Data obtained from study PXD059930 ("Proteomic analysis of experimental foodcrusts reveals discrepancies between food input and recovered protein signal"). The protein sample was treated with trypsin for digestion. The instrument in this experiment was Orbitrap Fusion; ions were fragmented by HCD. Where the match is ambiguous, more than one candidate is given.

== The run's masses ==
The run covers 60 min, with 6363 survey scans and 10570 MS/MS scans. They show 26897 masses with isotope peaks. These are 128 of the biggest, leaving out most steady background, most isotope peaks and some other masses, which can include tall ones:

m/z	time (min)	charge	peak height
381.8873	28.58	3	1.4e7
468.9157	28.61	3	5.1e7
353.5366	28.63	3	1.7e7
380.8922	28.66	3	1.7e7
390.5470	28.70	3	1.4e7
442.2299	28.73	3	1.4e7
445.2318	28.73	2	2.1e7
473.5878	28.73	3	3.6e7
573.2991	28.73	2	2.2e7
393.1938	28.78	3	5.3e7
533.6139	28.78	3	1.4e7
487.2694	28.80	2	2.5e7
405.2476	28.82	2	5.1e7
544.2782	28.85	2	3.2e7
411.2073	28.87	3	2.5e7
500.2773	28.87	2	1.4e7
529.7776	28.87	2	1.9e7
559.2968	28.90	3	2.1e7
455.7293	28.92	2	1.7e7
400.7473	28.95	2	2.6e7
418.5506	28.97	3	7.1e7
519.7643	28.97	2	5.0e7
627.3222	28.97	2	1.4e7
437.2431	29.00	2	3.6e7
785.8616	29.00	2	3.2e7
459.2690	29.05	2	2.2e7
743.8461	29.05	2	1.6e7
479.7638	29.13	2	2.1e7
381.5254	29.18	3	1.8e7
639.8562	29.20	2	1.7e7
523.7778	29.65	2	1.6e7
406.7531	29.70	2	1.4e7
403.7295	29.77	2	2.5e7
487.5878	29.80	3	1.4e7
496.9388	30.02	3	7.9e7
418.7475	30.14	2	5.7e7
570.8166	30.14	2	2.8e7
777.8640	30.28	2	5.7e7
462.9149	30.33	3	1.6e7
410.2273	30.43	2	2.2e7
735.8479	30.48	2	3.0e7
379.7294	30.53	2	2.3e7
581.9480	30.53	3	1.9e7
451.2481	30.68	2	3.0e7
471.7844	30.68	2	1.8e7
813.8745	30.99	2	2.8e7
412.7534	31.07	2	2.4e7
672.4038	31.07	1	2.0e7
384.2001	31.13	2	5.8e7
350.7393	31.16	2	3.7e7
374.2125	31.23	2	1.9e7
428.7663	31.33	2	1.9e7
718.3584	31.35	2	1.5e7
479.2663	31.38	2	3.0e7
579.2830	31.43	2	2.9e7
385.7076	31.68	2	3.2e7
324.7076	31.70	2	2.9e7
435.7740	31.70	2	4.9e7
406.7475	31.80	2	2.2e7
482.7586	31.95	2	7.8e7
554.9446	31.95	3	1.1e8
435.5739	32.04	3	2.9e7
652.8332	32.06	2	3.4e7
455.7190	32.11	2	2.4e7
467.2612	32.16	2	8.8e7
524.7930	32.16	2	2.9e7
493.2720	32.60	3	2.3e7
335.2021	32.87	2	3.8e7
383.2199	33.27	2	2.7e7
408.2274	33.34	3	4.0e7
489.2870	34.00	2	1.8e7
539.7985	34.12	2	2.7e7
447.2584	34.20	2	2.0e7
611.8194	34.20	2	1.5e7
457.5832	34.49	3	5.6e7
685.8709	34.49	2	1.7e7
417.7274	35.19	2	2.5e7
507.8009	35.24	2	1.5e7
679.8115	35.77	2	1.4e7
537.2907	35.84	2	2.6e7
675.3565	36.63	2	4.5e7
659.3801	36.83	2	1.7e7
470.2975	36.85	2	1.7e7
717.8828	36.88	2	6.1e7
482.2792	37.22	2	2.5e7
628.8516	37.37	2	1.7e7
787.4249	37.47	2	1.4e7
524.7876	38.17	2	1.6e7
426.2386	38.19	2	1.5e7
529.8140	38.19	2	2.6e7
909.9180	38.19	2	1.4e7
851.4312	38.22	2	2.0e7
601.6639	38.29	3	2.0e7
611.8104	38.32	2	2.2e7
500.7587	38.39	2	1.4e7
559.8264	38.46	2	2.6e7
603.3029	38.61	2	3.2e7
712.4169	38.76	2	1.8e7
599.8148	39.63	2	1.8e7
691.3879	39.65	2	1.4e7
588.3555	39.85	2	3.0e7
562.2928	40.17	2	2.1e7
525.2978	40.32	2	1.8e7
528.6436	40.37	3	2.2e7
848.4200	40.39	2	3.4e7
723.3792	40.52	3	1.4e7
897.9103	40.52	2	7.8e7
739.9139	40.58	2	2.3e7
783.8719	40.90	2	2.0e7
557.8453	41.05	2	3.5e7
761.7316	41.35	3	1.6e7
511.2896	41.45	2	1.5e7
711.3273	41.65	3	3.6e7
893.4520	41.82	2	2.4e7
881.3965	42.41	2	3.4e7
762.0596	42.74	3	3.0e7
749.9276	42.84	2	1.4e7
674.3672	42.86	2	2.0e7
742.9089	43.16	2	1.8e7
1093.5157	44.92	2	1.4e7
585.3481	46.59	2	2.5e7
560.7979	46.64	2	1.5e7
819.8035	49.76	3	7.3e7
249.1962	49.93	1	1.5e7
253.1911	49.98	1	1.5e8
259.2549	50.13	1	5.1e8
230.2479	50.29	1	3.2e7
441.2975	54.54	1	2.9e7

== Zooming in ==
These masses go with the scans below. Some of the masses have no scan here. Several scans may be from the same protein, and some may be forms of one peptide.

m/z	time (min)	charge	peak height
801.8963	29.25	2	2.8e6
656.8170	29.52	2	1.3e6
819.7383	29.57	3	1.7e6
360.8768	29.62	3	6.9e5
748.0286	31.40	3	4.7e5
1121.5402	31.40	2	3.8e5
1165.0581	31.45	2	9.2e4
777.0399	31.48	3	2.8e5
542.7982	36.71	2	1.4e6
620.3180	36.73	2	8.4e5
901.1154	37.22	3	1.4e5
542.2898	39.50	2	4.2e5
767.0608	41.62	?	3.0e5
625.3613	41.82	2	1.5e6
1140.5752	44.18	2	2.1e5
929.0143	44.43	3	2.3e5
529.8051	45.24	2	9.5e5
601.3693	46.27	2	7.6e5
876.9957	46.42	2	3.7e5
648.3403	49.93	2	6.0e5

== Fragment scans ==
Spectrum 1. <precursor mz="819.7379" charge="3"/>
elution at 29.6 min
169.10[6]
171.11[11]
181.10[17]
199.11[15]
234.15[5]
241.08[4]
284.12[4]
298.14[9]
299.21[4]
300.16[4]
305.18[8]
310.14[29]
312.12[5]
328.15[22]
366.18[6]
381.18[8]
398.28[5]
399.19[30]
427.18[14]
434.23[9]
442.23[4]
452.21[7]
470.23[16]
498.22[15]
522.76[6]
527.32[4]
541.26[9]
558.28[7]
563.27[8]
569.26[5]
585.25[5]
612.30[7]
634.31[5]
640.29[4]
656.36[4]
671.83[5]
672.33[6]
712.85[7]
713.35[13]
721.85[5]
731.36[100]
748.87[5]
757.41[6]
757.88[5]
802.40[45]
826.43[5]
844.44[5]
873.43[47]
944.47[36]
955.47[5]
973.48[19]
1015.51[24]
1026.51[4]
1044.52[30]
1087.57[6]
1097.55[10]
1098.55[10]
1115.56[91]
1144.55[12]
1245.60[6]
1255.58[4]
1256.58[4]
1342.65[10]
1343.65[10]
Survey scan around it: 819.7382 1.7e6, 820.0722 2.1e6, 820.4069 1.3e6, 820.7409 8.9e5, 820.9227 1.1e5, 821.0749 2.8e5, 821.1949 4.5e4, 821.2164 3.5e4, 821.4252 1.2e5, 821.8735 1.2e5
Best hit: KAVVEETSEAAPTEAAAAPAEEASK, probability 0.99
Peak annotations: 731.36 is y_7, 1115.56 is b_11, 873.43 is y_9, 802.40 is y_8, 944.47 is y_10, 399.19 is int. APTE, 1044.52 is b_10, 310.14 is int. PTE-H2O, 1015.51 is y_11, 328.15 is int. PTE, 973.48 is b_9, 181.10 is int. PT-H2O, 470.23 is int. PTEAA, 199.11 is int. PT, 498.22 is int. PAEEA, 427.18 is int. PAEE, 713.35 is y_7-H2O, 1144.55 is y_12, 171.11 is int. AV, 1098.55 is b_11-H2O isotope, 1097.55 is b_11-H2O, 1343.65 is y_14 isotope, 1342.65 is y_14, 298.14 is int. PAE, 434.23 is y_4, 541.26 is int. PTEAAA, 305.18 is y_3, 563.27 is y_5, 712.85 is b_14-H2O++, 558.28 is b_11++, 672.33 is y_14++ isotope, 169.10 is int. AP, 522.76 is b_10++, 1087.57 is a_11, 1245.60 is y_13, 757.41 is b_7, 366.18 is y_7++, 721.85 is b_14++, 398.28 is b_4, 234.15 is y_2, 826.43 is b_8-H2O, 585.25 is int. PAEEAS, 634.31 is y_6, 844.44 is b_8, 671.83 is y_14++, 955.47 is b_9-H2O, 299.21 is b_3, 527.32 is b_5, 1026.51 is b_10-H2O, 656.36 is b_6

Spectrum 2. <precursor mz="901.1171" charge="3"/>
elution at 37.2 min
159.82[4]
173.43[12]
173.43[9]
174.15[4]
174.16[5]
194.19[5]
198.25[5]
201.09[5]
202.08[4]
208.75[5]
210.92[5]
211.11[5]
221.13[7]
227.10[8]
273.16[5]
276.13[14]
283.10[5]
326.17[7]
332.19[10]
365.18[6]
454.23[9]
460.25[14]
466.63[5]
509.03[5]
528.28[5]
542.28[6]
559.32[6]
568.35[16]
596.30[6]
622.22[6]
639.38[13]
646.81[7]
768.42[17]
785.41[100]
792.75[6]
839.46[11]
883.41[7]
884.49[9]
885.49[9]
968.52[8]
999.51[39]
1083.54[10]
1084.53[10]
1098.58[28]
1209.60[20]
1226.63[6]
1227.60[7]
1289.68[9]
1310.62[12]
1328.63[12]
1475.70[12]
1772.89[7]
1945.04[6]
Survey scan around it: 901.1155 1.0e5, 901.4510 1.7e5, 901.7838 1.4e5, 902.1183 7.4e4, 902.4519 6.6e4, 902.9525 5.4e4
Best hit: KGSPVVAEAEDGSTFQVDVPEVQGQK, probability 0.99
Peak annotations: 785.41 is y_7, 999.51 is y_9, 1098.58 is y_10, 768.42 is b_8, 568.35 is b_6, 276.13 is int. FQ, 460.25 is y_4, 639.38 is b_7, 1310.62 is b_14-H2O, 1475.70 is b_15, 1328.63 is b_14, 839.46 is b_9, 332.19 is y_3, 1084.53 is b_11 isotope, 1083.54 is b_11, 454.23 is int. PEVQ, 885.49 is y_8 isotope, 884.49 is y_8, 968.52 is b_10, 227.10 is int. PE, 1227.60 is b_13, 326.17 is int. VPE, 559.32 is y_5, 1226.63 is y_11, 542.28 is b_11++, 273.16 is b_3, 201.09 is int. AE

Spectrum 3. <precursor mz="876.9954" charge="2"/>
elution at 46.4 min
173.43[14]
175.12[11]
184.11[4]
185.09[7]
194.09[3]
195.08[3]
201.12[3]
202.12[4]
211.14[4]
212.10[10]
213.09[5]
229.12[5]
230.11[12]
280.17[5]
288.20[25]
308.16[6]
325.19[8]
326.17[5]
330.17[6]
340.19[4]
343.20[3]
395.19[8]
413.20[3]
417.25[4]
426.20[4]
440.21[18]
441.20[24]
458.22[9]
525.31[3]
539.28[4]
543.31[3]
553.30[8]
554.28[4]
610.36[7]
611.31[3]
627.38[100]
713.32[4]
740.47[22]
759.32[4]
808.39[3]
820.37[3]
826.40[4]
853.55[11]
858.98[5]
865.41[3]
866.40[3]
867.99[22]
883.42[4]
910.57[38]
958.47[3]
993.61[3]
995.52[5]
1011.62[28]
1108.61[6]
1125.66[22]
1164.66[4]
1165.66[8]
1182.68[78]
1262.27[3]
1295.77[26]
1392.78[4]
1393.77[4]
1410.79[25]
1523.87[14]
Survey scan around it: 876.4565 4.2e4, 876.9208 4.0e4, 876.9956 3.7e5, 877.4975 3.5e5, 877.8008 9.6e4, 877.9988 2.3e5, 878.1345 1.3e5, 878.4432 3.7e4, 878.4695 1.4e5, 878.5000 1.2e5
Best hit: QTLDLGNTGLIPLEIR, probability 0.99
Peak annotations: 627.38 is y_5, 1182.68 is y_11, 910.57 is y_8, 1011.62 is y_9, 1295.77 is y_12, 1410.79 is y_13, 288.20 is y_2, 441.20 is b_4-NH3, 867.99 is precursor-H2O++, 740.47 is y_6, 1125.66 is y_10, 440.21 is b_4-H2O, 1523.87 is y_14, 230.11 is b_2, 175.12 is y_1, 853.55 is y_7, 212.10 is b_2-H2O, 458.22 is b_4, 553.30 is b_5-H2O, 1165.66 is y_11-NH3, 325.19 is b_3-H2O, 610.36 is y_5-NH3, 330.17 is int. TLD, 229.12 is int. LD, 995.52 is b_10-H2O, 326.17 is b_3-NH3, 213.09 is b_2-NH3, 417.25 is y_3, 1393.77 is y_13-NH3, 826.40 is b_8-NH3, 1164.66 is y_11-H2O, 202.12 is a_2, 1392.78 is y_13-H2O, 554.28 is b_5-NH3, 883.42 is b_9-NH3, 340.19 is int. PLE, 211.14 is int. IP, 611.31 is b_6-NH3, 201.12 is int. LD-CO, 343.20 is b_3, 993.61 is y_9-H2O

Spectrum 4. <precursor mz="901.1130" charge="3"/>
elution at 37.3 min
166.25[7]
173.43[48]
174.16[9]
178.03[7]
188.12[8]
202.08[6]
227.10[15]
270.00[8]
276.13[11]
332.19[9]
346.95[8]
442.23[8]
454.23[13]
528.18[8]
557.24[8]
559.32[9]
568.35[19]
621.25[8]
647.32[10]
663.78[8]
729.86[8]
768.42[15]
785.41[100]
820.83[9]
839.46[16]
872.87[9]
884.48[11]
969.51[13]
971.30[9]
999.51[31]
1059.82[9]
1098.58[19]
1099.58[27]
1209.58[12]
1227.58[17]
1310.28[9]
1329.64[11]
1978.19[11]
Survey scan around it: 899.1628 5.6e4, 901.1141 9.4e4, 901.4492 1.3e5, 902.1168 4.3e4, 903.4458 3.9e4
The same precursor as scan 2 and at about the same time. Recurring here: scan 2's b_9, b_13, y_3, y_5, y_7, y_8, y_9 and y_10.
Best hit: KGSPVVAEAEDGSTFQVDVPEVQGQK, probability 0.90
Peak annotations: 785.41 is y_7, 999.51 is y_9, 568.35 is b_6, 1098.58 is y_10, 1227.58 is b_13, 839.46 is b_9, 768.42 is b_8, 227.10 is int. PE, 454.23 is int. PEVQ, 276.13 is int. FQ, 884.48 is y_8, 559.32 is y_5, 332.19 is y_3

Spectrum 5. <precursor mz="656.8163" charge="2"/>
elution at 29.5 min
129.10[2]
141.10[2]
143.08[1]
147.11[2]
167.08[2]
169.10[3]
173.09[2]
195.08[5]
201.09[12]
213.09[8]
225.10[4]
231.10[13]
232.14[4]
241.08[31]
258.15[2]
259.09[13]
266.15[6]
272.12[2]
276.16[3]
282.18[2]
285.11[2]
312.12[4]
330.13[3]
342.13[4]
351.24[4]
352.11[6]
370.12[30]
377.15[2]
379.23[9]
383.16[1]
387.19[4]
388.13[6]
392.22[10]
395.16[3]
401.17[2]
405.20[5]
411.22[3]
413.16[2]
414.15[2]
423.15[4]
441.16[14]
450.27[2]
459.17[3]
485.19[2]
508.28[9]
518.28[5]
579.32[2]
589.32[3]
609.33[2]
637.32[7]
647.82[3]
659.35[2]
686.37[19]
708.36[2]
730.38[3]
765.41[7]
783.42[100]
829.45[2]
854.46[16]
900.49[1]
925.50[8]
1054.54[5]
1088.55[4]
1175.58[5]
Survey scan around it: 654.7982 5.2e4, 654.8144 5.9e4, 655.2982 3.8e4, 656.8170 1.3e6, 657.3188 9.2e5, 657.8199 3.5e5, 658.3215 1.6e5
Best hit: EEEAAPPAIEEK, probability 0.99
Peak annotations: 783.42 is y_7, 241.08 is b_2-H2O, 370.12 is b_3-H2O, 686.37 is y_6, 854.46 is y_8, 441.16 is b_4-H2O, 231.10 is a_2, 259.09 is b_2, 201.09 is int. EA, 392.22 is y_7++, 508.28 is int. PPAIE, 379.23 is int. PPAI, 925.50 is y_9, 765.41 is y_7-H2O, 637.32 is int. PPAIEE, 266.15 is int. APP, 388.13 is b_3, 518.28 is y_4, 1054.54 is y_10, 405.20 is y_3, 312.12 is int. EEA-H2O, 387.19 is y_3-H2O, 169.10 is int. AP, 276.16 is y_2, 459.17 is b_4, 589.32 is y_5, 411.22 is int. PAIE, 330.13 is int. EEA, 147.11 is y_1, 272.12 is int. EAA, 173.09 is int. EA-CO, 258.15 is y_2-H2O, 282.18 is int. PAI, 401.17 is int. EEAA, 141.10 is int. AP-CO, 129.10 is y_1-H2O, 143.08 is int. AA

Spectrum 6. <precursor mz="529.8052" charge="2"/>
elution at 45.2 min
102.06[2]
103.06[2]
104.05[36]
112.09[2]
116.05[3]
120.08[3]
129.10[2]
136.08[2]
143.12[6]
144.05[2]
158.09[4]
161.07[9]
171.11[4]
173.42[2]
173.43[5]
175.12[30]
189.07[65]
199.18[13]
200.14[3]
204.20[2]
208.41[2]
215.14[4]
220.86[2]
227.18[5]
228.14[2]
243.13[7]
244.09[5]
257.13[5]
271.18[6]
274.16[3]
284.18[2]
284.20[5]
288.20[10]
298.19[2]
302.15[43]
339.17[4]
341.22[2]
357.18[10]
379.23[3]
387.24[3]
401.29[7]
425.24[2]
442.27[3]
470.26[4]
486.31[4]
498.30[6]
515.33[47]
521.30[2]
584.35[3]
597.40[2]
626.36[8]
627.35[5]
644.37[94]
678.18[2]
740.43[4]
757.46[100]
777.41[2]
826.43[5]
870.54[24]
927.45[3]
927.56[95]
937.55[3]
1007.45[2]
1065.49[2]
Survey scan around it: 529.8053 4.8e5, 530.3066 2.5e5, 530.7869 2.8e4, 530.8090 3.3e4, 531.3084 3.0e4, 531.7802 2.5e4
Best hit: MGLVQELLR, probability 0.99
Peak annotations: 757.46 is y_6, 927.56 is y_8, 189.07 is b_2, 302.15 is b_3, 104.05 is Imm-M, 175.12 is y_1, 870.54 is y_7, 199.18 is int. LL-CO, 357.18 is int. VQE, 288.20 is y_2, 161.07 is a_2, 243.13 is int. EL, 401.29 is y_3, 271.18 is y_2-NH3, 143.12 is int. GL-CO, 227.18 is int. LL, 470.26 is int. LVQE, 740.43 is y_6-NH3, 171.11 is int. GL, 339.17 is int. VQE-H2O, 158.09 is y_1-NH3, 215.14 is int. EL-CO, 200.14 is int. VQ-CO, 274.16 is a_3, 379.23 is y_6++, 228.14 is int. VQ, 521.30 is precursor-NH3++, 341.22 is int. LVQ, 102.06 is Imm-E, 112.09 is Imm-R-NH3

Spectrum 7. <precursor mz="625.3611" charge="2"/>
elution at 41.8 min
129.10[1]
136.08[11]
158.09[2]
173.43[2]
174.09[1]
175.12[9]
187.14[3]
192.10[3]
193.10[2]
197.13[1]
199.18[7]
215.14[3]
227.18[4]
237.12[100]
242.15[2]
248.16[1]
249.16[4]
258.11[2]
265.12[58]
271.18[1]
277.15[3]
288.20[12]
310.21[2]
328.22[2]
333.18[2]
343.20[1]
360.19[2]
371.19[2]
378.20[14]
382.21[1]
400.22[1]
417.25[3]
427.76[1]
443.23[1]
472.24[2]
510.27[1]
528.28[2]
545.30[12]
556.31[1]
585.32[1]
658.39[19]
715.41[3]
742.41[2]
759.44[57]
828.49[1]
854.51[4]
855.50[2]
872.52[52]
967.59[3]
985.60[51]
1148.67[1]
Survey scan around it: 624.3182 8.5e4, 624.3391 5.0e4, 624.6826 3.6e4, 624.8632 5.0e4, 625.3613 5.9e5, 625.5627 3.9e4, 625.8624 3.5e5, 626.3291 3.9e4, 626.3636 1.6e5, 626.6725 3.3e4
Best hit: YTLLVTNVAGAK, probability 0.50; YTLLTVNVAGAK, probability 0.10
Peak annotations (top candidate): 237.12 is a_2, 265.12 is b_2, 759.44 is y_8, 872.52 is y_9, 985.60 is y_10, 378.20 is b_3, 136.08 is Imm-Y, 199.18 is int. LL-CO, 227.18 is int. LL, 854.51 is y_9-H2O, 967.59 is y_10-H2O, 215.14 is int. TL, 187.14 is int. TL-CO, 310.21 is int. TLL-H2O, 360.19 is b_3-H2O, 855.50 is y_9-NH3, 328.22 is int. TLL, 742.41 is y_8-NH3, 129.10 is y_1-H2O, 427.76 is y_9-H2O++, 197.13 is int. TL-H2O

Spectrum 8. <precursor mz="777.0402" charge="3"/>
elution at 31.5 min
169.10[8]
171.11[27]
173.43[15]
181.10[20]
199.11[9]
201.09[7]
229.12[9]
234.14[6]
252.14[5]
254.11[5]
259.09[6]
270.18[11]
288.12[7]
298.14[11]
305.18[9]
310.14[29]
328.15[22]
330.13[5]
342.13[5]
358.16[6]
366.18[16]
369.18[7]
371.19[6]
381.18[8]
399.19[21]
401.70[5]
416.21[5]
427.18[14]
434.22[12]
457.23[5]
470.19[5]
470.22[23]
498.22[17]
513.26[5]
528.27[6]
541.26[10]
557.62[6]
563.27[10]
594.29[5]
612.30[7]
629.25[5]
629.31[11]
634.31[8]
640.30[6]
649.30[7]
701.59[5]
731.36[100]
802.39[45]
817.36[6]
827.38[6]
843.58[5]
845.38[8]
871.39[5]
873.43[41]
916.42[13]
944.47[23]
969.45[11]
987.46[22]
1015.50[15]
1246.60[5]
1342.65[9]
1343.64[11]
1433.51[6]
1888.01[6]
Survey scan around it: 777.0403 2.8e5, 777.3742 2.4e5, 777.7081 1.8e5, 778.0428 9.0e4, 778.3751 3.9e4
Relative to scan 1, the neutral mass is about 128.09 Da lighter. Shared peaks include scan 1's y_6, y_7, y_7++, y_8, y_9, y_10, y_11 and y_14. Moved by the same mass: scan 1's b_3 to 171.11 (b_2 here), b_4 to 270.18 (b_3 here), b_6 to 528.27 (b_5 here), b_7 to 629.31 (b_6 here), b_9 to 845.38 (b_8 here).
Best hit: AVVEETSEAAPTEAAAAPAEEASK, probability 0.99
Peak annotations: 731.36 is y_7, 802.39 is y_8, 873.43 is y_9, 310.14 is int. PTE-H2O, 171.11 is b_2, 944.47 is y_10, 470.22 is int. PTEAA, 328.15 is int. PTE, 987.46 is b_10, 399.19 is int. APTE, 181.10 is int. PT-H2O, 498.22 is int. PAEEA, 366.18 is y_7++, 1015.50 is y_11, 427.18 is int. PAEE, 916.42 is b_9, 434.22 is y_4, 270.18 is b_3, 969.45 is b_10-H2O, 298.14 is int. PAE, 629.31 is b_6, 563.27 is y_5, 541.26 is int. PTEAAA, 305.18 is y_3, 229.12 is int. VE, 1342.65 is y_14, 199.11 is int. PT, 634.31 is y_6, 169.10 is int. AP, 845.38 is b_8, 201.09 is int. EA, 288.12 is int. SEA, 369.18 is int. EAAP, 234.14 is y_2, 528.27 is b_5, 358.16 is int. VEE, 827.38 is b_8-H2O, 259.09 is int. EE, 416.21 is y_4-H2O, 457.23 is int. VVEE, 401.70 is y_8++, 330.13 is int. AEE

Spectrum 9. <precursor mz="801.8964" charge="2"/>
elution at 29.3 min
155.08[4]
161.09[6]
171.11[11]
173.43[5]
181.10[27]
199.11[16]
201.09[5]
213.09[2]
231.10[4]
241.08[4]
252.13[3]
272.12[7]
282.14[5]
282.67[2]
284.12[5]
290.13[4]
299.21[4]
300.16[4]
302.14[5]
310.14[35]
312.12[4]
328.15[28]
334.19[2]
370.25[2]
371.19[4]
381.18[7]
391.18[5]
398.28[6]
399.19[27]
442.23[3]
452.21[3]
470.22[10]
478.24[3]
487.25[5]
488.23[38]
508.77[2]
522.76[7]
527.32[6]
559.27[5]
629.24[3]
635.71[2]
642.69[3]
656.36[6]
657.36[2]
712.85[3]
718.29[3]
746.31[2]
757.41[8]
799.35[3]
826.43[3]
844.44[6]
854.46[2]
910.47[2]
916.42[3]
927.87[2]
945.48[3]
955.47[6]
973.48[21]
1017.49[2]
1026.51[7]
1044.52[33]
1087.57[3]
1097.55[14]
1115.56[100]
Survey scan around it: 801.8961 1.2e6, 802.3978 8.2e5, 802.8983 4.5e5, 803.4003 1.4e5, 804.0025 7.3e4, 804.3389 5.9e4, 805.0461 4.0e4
Compared with scan 1, this peptide measures about 854.41 Da lighter. The peaks in common include scan 1's b_5, b_6, b_7, b_8, b_9, b_10, b_10++ and b_11. Moved by the same mass: scan 1's y_11 to 161.09 (y_2 here), y_12 to 290.13 (y_3 here), y_13 to 391.18 (y_4 here), y_14 to 488.23 (y_5 here).
Best hit: KAVVEETSEAAPTEAA, probability 0.99
Peak annotations: 1115.56 is b_11, 488.23 is y_5, 310.14 is int. PTE-H2O, 1044.52 is b_10, 328.15 is int. PTE, 181.10 is int. PT-H2O, 399.19 is int. APTE, 973.48 is b_9, 199.11 is int. PT, 1097.55 is b_11-H2O, 171.11 is int. AV, 470.22 is y_5-H2O, 757.41 is b_7, 1026.51 is b_10-H2O, 272.12 is y_3-H2O, 522.76 is b_10++, 161.09 is y_2, 656.36 is b_6, 844.44 is b_8, 527.32 is b_5, 398.28 is b_4, 955.47 is b_9-H2O, 391.18 is y_4, 487.25 is b_9++, 201.09 is int. EA, 559.27 is y_6, 284.12 is int. TEA-H2O, 302.14 is int. TEA, 290.13 is y_3, 231.10 is int. ET, 299.21 is b_3, 945.48 is a_9, 826.43 is b_8-H2O, 1087.57 is a_11, 478.24 is b_9-H2O++, 712.85 is b_14-H2O++, 213.09 is int. ET-H2O

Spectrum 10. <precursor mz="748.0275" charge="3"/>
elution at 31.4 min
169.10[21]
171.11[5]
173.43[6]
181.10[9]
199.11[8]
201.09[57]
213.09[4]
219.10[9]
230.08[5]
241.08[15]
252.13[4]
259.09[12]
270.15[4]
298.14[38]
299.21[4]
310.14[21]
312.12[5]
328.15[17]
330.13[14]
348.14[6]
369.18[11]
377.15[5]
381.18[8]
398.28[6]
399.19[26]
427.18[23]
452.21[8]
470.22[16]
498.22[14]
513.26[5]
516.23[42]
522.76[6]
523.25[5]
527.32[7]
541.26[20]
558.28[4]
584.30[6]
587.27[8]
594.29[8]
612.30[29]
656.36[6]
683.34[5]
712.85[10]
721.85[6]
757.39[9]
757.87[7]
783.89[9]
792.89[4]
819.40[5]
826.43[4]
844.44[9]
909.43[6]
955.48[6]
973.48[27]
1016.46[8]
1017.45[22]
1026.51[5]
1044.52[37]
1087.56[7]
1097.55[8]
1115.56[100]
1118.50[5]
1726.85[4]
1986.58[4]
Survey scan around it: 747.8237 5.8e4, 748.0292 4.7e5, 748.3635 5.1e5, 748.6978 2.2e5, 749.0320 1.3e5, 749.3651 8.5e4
Compared with scan 1, this peptide measures about 215.13 Da lighter. The peaks in common include that scan's b_6, b_8, b_9, b_10, b_10++, b_11, b_11++ and b_14++. Moved by the same mass: that scan's y_4 to 219.10 (y_2 here), y_5 to 348.14 (y_3 here), y_7 to 516.23 (y_5 here), y_8 to 587.27 (y_6 here).
Best hit: KAVVEETSEAAPTEAAAAPAEEA, probability 0.99
Peak annotations: 1115.56 is b_11, 201.09 is y_2-H2O, 516.23 is y_5, 298.14 is int. PAE, 1044.52 is b_10, 973.48 is b_9, 399.19 is int. APTE, 427.18 is int. PAEE, 310.14 is int. PTE-H2O, 169.10 is int. AP, 541.26 is int. PTEAAA, 328.15 is int. PTE, 470.22 is int. PTEAA, 241.08 is int. EE-H2O, 330.13 is y_3-H2O, 498.22 is y_5-H2O, 259.09 is int. EE, 369.18 is int. EAAP, 712.85 is b_14-H2O++, 783.89 is b_16-H2O++, 181.10 is int. PT-H2O, 219.10 is y_2, 844.44 is b_8, 587.27 is y_6, 199.11 is int. PT, 1097.55 is b_11-H2O, 1087.56 is a_11, 527.32 is b_5, 398.28 is b_4, 522.76 is b_10++, 721.85 is b_14++, 656.36 is b_6, 348.14 is y_3, 955.48 is b_9-H2O, 171.11 is int. AV, 1026.51 is b_10-H2O, 819.40 is b_17-H2O++, 826.43 is b_8-H2O, 792.89 is b_16++, 270.15 is int. APT, 558.28 is b_11++, 1726.85 is b_18, 252.13 is int. APT-H2O, 299.21 is b_3

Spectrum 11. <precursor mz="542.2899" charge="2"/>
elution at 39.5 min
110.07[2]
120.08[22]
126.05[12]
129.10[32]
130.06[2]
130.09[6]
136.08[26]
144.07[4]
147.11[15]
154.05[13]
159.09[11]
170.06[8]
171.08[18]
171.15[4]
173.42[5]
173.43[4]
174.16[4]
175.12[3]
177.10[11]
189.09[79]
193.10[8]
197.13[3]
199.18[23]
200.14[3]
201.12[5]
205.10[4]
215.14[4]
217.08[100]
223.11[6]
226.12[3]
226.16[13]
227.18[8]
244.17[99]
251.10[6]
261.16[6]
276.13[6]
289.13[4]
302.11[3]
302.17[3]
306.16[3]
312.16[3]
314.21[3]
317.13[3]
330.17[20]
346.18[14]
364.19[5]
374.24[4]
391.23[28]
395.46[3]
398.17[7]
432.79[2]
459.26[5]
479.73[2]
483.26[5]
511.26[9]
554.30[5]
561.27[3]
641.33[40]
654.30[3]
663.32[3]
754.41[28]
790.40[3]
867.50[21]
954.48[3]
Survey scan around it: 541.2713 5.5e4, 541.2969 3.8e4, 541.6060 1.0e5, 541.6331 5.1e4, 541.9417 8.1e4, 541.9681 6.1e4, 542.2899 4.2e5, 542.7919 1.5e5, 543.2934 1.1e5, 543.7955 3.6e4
Best hit: SELISYFPK, probability 0.99
Peak annotations: 217.08 is b_2, 244.17 is y_2, 189.09 is a_2, 641.33 is y_5, 129.10 is y_1-H2O, 754.41 is y_6, 391.23 is y_3, 136.08 is Imm-Y, 199.18 is int. LI-CO, 120.08 is Imm-F, 867.50 is y_7, 330.17 is b_3, 147.11 is y_1, 346.18 is int. ISY-H2O, 226.16 is y_2-H2O, 511.26 is int. ISYF, 227.18 is int. LI, 398.17 is int. SYF, 251.10 is int. SY, 223.11 is int. SY-CO, 130.09 is y_1-NH3, 554.30 is y_4, 364.19 is int. ISY, 201.12 is int. IS, 314.21 is int. LIS, 302.17 is a_3, 312.16 is b_3-H2O

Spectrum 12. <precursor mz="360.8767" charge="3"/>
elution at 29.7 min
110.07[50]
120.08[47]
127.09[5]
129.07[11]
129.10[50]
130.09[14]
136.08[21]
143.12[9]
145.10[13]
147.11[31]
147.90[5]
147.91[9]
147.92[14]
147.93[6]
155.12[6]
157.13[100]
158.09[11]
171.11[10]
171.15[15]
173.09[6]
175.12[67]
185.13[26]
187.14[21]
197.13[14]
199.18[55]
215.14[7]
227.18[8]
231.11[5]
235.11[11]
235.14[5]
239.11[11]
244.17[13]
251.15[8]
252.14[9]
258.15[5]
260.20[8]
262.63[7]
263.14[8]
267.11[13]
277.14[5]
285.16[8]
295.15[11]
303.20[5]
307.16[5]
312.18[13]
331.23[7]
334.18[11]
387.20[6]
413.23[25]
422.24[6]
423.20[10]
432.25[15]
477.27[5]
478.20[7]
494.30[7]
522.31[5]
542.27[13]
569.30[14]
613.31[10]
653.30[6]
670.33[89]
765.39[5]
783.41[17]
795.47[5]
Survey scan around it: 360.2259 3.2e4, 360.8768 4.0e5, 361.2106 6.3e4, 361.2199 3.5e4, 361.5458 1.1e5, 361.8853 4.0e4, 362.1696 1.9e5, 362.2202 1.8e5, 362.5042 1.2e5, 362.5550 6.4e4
Best hit: none found

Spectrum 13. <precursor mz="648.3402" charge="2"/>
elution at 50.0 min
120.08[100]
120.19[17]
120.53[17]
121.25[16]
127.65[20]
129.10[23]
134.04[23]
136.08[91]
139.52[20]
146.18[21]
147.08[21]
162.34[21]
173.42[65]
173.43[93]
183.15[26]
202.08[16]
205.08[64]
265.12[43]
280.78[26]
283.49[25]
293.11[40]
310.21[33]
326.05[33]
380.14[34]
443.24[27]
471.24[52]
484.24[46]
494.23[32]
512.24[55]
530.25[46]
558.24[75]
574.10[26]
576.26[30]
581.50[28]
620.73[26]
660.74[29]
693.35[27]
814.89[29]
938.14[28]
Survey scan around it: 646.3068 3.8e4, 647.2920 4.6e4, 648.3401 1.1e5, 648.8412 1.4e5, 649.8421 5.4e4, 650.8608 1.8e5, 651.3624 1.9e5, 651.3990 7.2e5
Best hit: YESLISLLTAAD, probability 0.75
Peak annotations: 136.08 is Imm-Y, 205.08 is y_2, 265.12 is a_2, 293.11 is b_2, 380.14 is b_3, 693.35 is b_6, 134.04 is y_1

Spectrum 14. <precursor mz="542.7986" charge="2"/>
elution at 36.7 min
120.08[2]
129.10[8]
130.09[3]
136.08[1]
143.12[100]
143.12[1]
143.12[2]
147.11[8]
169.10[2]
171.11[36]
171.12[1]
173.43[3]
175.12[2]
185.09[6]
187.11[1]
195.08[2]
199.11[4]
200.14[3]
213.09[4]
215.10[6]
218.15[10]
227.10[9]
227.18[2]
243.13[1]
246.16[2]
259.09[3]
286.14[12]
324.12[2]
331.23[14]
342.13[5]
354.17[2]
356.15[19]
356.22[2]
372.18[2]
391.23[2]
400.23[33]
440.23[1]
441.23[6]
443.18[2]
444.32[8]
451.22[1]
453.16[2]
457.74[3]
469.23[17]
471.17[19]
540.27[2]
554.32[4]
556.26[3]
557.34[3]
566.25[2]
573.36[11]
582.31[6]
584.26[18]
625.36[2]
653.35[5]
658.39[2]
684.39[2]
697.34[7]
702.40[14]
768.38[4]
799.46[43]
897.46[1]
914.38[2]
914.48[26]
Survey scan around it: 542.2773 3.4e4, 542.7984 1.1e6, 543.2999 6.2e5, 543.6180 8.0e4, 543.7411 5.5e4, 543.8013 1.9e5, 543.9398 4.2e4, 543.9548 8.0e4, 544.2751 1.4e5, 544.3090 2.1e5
Best hit: AVDPEEILAK, probability 0.99
Peak annotations: 143.12 is a_2, 799.46 is y_7, 171.11 is b_2, 400.23 is y_7++, 914.48 is y_8, 356.15 is int. PEE, 471.17 is int. DPEE, 469.23 is int. PEEI, 331.23 is y_3, 702.40 is y_6, 286.14 is b_3, 573.36 is y_5, 218.15 is y_2, 227.10 is int. PE, 147.11 is y_1, 129.10 is y_1-H2O, 444.32 is y_4, 582.31 is int. PEEIL, 215.10 is int. VD, 185.09 is int. DP-CO, 653.35 is int. PEEILA, 342.13 is int. DPE, 213.09 is int. DP, 199.11 is int. PE-CO, 259.09 is int. EE, 130.09 is y_1-NH3, 457.74 is y_8++, 200.14 is y_2-H2O, 372.18 is int. EEI, 684.39 is y_6-H2O, 354.17 is int. EEI-H2O, 391.23 is y_7-H2O++, 324.12 is int. DPE-H2O, 227.18 is int. IL, 356.22 is int. EIL, 897.46 is y_8-NH3, 187.11 is int. VD-CO, 243.13 is int. EI

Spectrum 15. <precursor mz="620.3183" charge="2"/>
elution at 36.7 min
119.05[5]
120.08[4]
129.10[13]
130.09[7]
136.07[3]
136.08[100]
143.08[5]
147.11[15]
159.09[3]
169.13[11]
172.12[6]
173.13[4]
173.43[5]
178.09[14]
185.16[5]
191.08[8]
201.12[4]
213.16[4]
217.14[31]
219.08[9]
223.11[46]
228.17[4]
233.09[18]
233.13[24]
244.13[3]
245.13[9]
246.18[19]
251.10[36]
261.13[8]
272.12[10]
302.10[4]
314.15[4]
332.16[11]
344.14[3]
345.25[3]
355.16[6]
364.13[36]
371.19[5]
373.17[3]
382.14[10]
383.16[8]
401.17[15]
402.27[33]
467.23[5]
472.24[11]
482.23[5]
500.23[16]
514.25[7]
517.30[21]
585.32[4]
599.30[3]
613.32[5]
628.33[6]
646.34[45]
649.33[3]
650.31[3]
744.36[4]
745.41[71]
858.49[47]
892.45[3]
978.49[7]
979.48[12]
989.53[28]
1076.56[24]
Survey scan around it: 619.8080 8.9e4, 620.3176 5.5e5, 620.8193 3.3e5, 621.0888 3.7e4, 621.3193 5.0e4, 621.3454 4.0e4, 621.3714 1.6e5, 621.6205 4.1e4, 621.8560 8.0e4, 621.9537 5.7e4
Best hit: YAM(ox)LVEDGVVK, probability 0.99
Peak annotations: 136.08 is Imm-Y, 745.41 is y_7, 858.49 is y_8, 646.34 is y_6, 364.13 is b_3-H2O, 402.27 is y_4, 1076.56 is y_10, 233.13 is int. M(ox)L-CO, 517.30 is y_5, 246.18 is y_2, 401.17 is int. VEDG, 147.11 is y_1, 129.10 is y_1-H2O, 332.16 is int. AM(ox)L, 382.14 is b_3, 272.12 is int. DGV, 219.08 is int. AM(ox), 261.13 is int. M(ox)L, 191.08 is int. AM(ox)-CO, 130.09 is y_1-NH3, 628.33 is y_6-H2O, 185.16 is int. LV-CO, 371.19 is int. DGVV, 302.10 is int. EDG, 228.17 is y_2-H2O, 213.16 is int. LV, 344.14 is int. VED, 345.25 is y_3

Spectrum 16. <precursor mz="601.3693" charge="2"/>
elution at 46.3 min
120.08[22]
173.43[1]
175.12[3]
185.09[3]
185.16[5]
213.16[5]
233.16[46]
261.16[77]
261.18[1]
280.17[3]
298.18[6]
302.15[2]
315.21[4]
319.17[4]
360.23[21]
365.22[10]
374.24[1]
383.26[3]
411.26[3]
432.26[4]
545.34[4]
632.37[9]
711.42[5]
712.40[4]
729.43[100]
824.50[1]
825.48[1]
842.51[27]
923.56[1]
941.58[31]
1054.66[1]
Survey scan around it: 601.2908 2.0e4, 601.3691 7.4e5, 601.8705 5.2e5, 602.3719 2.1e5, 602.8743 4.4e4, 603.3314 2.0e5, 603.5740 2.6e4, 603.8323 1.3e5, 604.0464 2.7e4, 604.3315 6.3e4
Best hit: FLVLPSLISGR, probability 0.99
Peak annotations: 729.43 is y_7, 261.16 is b_2, 233.16 is a_2, 941.58 is y_9, 842.51 is y_8, 120.08 is Imm-F, 360.23 is b_3, 365.22 is y_7++, 632.37 is y_6, 298.18 is int. LPS, 185.16 is int. LV-CO, 213.16 is int. LV, 711.42 is y_7-H2O, 432.26 is y_4, 712.40 is y_7-NH3, 545.34 is y_5, 319.17 is y_3, 175.12 is y_1, 185.09 is int. PS, 280.17 is int. LPS-H2O, 411.26 is int. LPSL, 302.15 is y_3-NH3, 824.50 is y_8-H2O, 825.48 is y_8-NH3, 923.56 is y_9-H2O, 1054.66 is y_10

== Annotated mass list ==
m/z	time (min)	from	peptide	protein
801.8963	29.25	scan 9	KAVVEETSEAAPTEAA	Rs2
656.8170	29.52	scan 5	EEEAAPPAIEEK	Rs2
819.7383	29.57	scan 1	KAVVEETSEAAPTEAAAAPAEEASK	Rs2
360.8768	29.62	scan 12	not assigned	-
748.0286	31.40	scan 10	KAVVEETSEAAPTEAAAAPAEEA	Rs2
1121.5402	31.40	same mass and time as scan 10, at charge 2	KAVVEETSEAAPTEAAAAPAEEA	Rs2
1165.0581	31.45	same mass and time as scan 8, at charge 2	AVVEETSEAAPTEAAAAPAEEASK	Rs2
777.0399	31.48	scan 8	AVVEETSEAAPTEAAAAPAEEASK	Rs2
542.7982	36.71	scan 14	AVDPEEILAK	Methanethiol oxidase (A0A0J8FG58)
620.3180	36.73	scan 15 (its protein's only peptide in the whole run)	YAM(ox)LVEDGVVK	Peroxiredoxin-5 (A0A1S3RI85) (rests on one peptide)
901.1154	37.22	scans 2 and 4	KGSPVVAEAEDGSTFQVDVPEVQGQK	Methanethiol oxidase (A0A0J8FG58)
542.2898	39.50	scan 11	SELISYFPK	DUF985 domain-containing protein (A0A0J8B5Z4)
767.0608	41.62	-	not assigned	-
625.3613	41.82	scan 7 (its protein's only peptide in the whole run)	YTLLVTNVAGAK (uncertain)	a variant or close relative of ttn.2, if the peptide is right (rests on one peptide)
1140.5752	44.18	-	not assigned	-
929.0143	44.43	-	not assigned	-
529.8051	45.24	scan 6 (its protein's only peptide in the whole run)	MGLVQELLR	Sterile alpha motif domain-containing protein 10 (A0A1S3LMI2) (rests on one peptide)
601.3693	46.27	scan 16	FLVLPSLISGR	Methanethiol oxidase (A0A0J8FG58)
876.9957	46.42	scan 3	QTLDLGNTGLIPLEIR	Methanethiol oxidase (A0A0J8FG58)
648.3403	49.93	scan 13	YESLISLLTAAD (uncertain)	DUF985 domain-containing protein (A0A0J8B5Z4), if the peptide is right

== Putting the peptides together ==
- Scans 1, 5, 8, 9 and 10: 5 peptides of RS2 protein (Rs2, Q9FNT2). These scans cover residues 94-130 of its 158 residues.
- Scans 2, 3, 4, 14 and 16: 4 peptides of Methanethiol oxidase (BVRB_3g065360, A0A0J8FG58). These scans cover residues 115-125, 143-152, 262-277 and 380-405 of its 495 residues.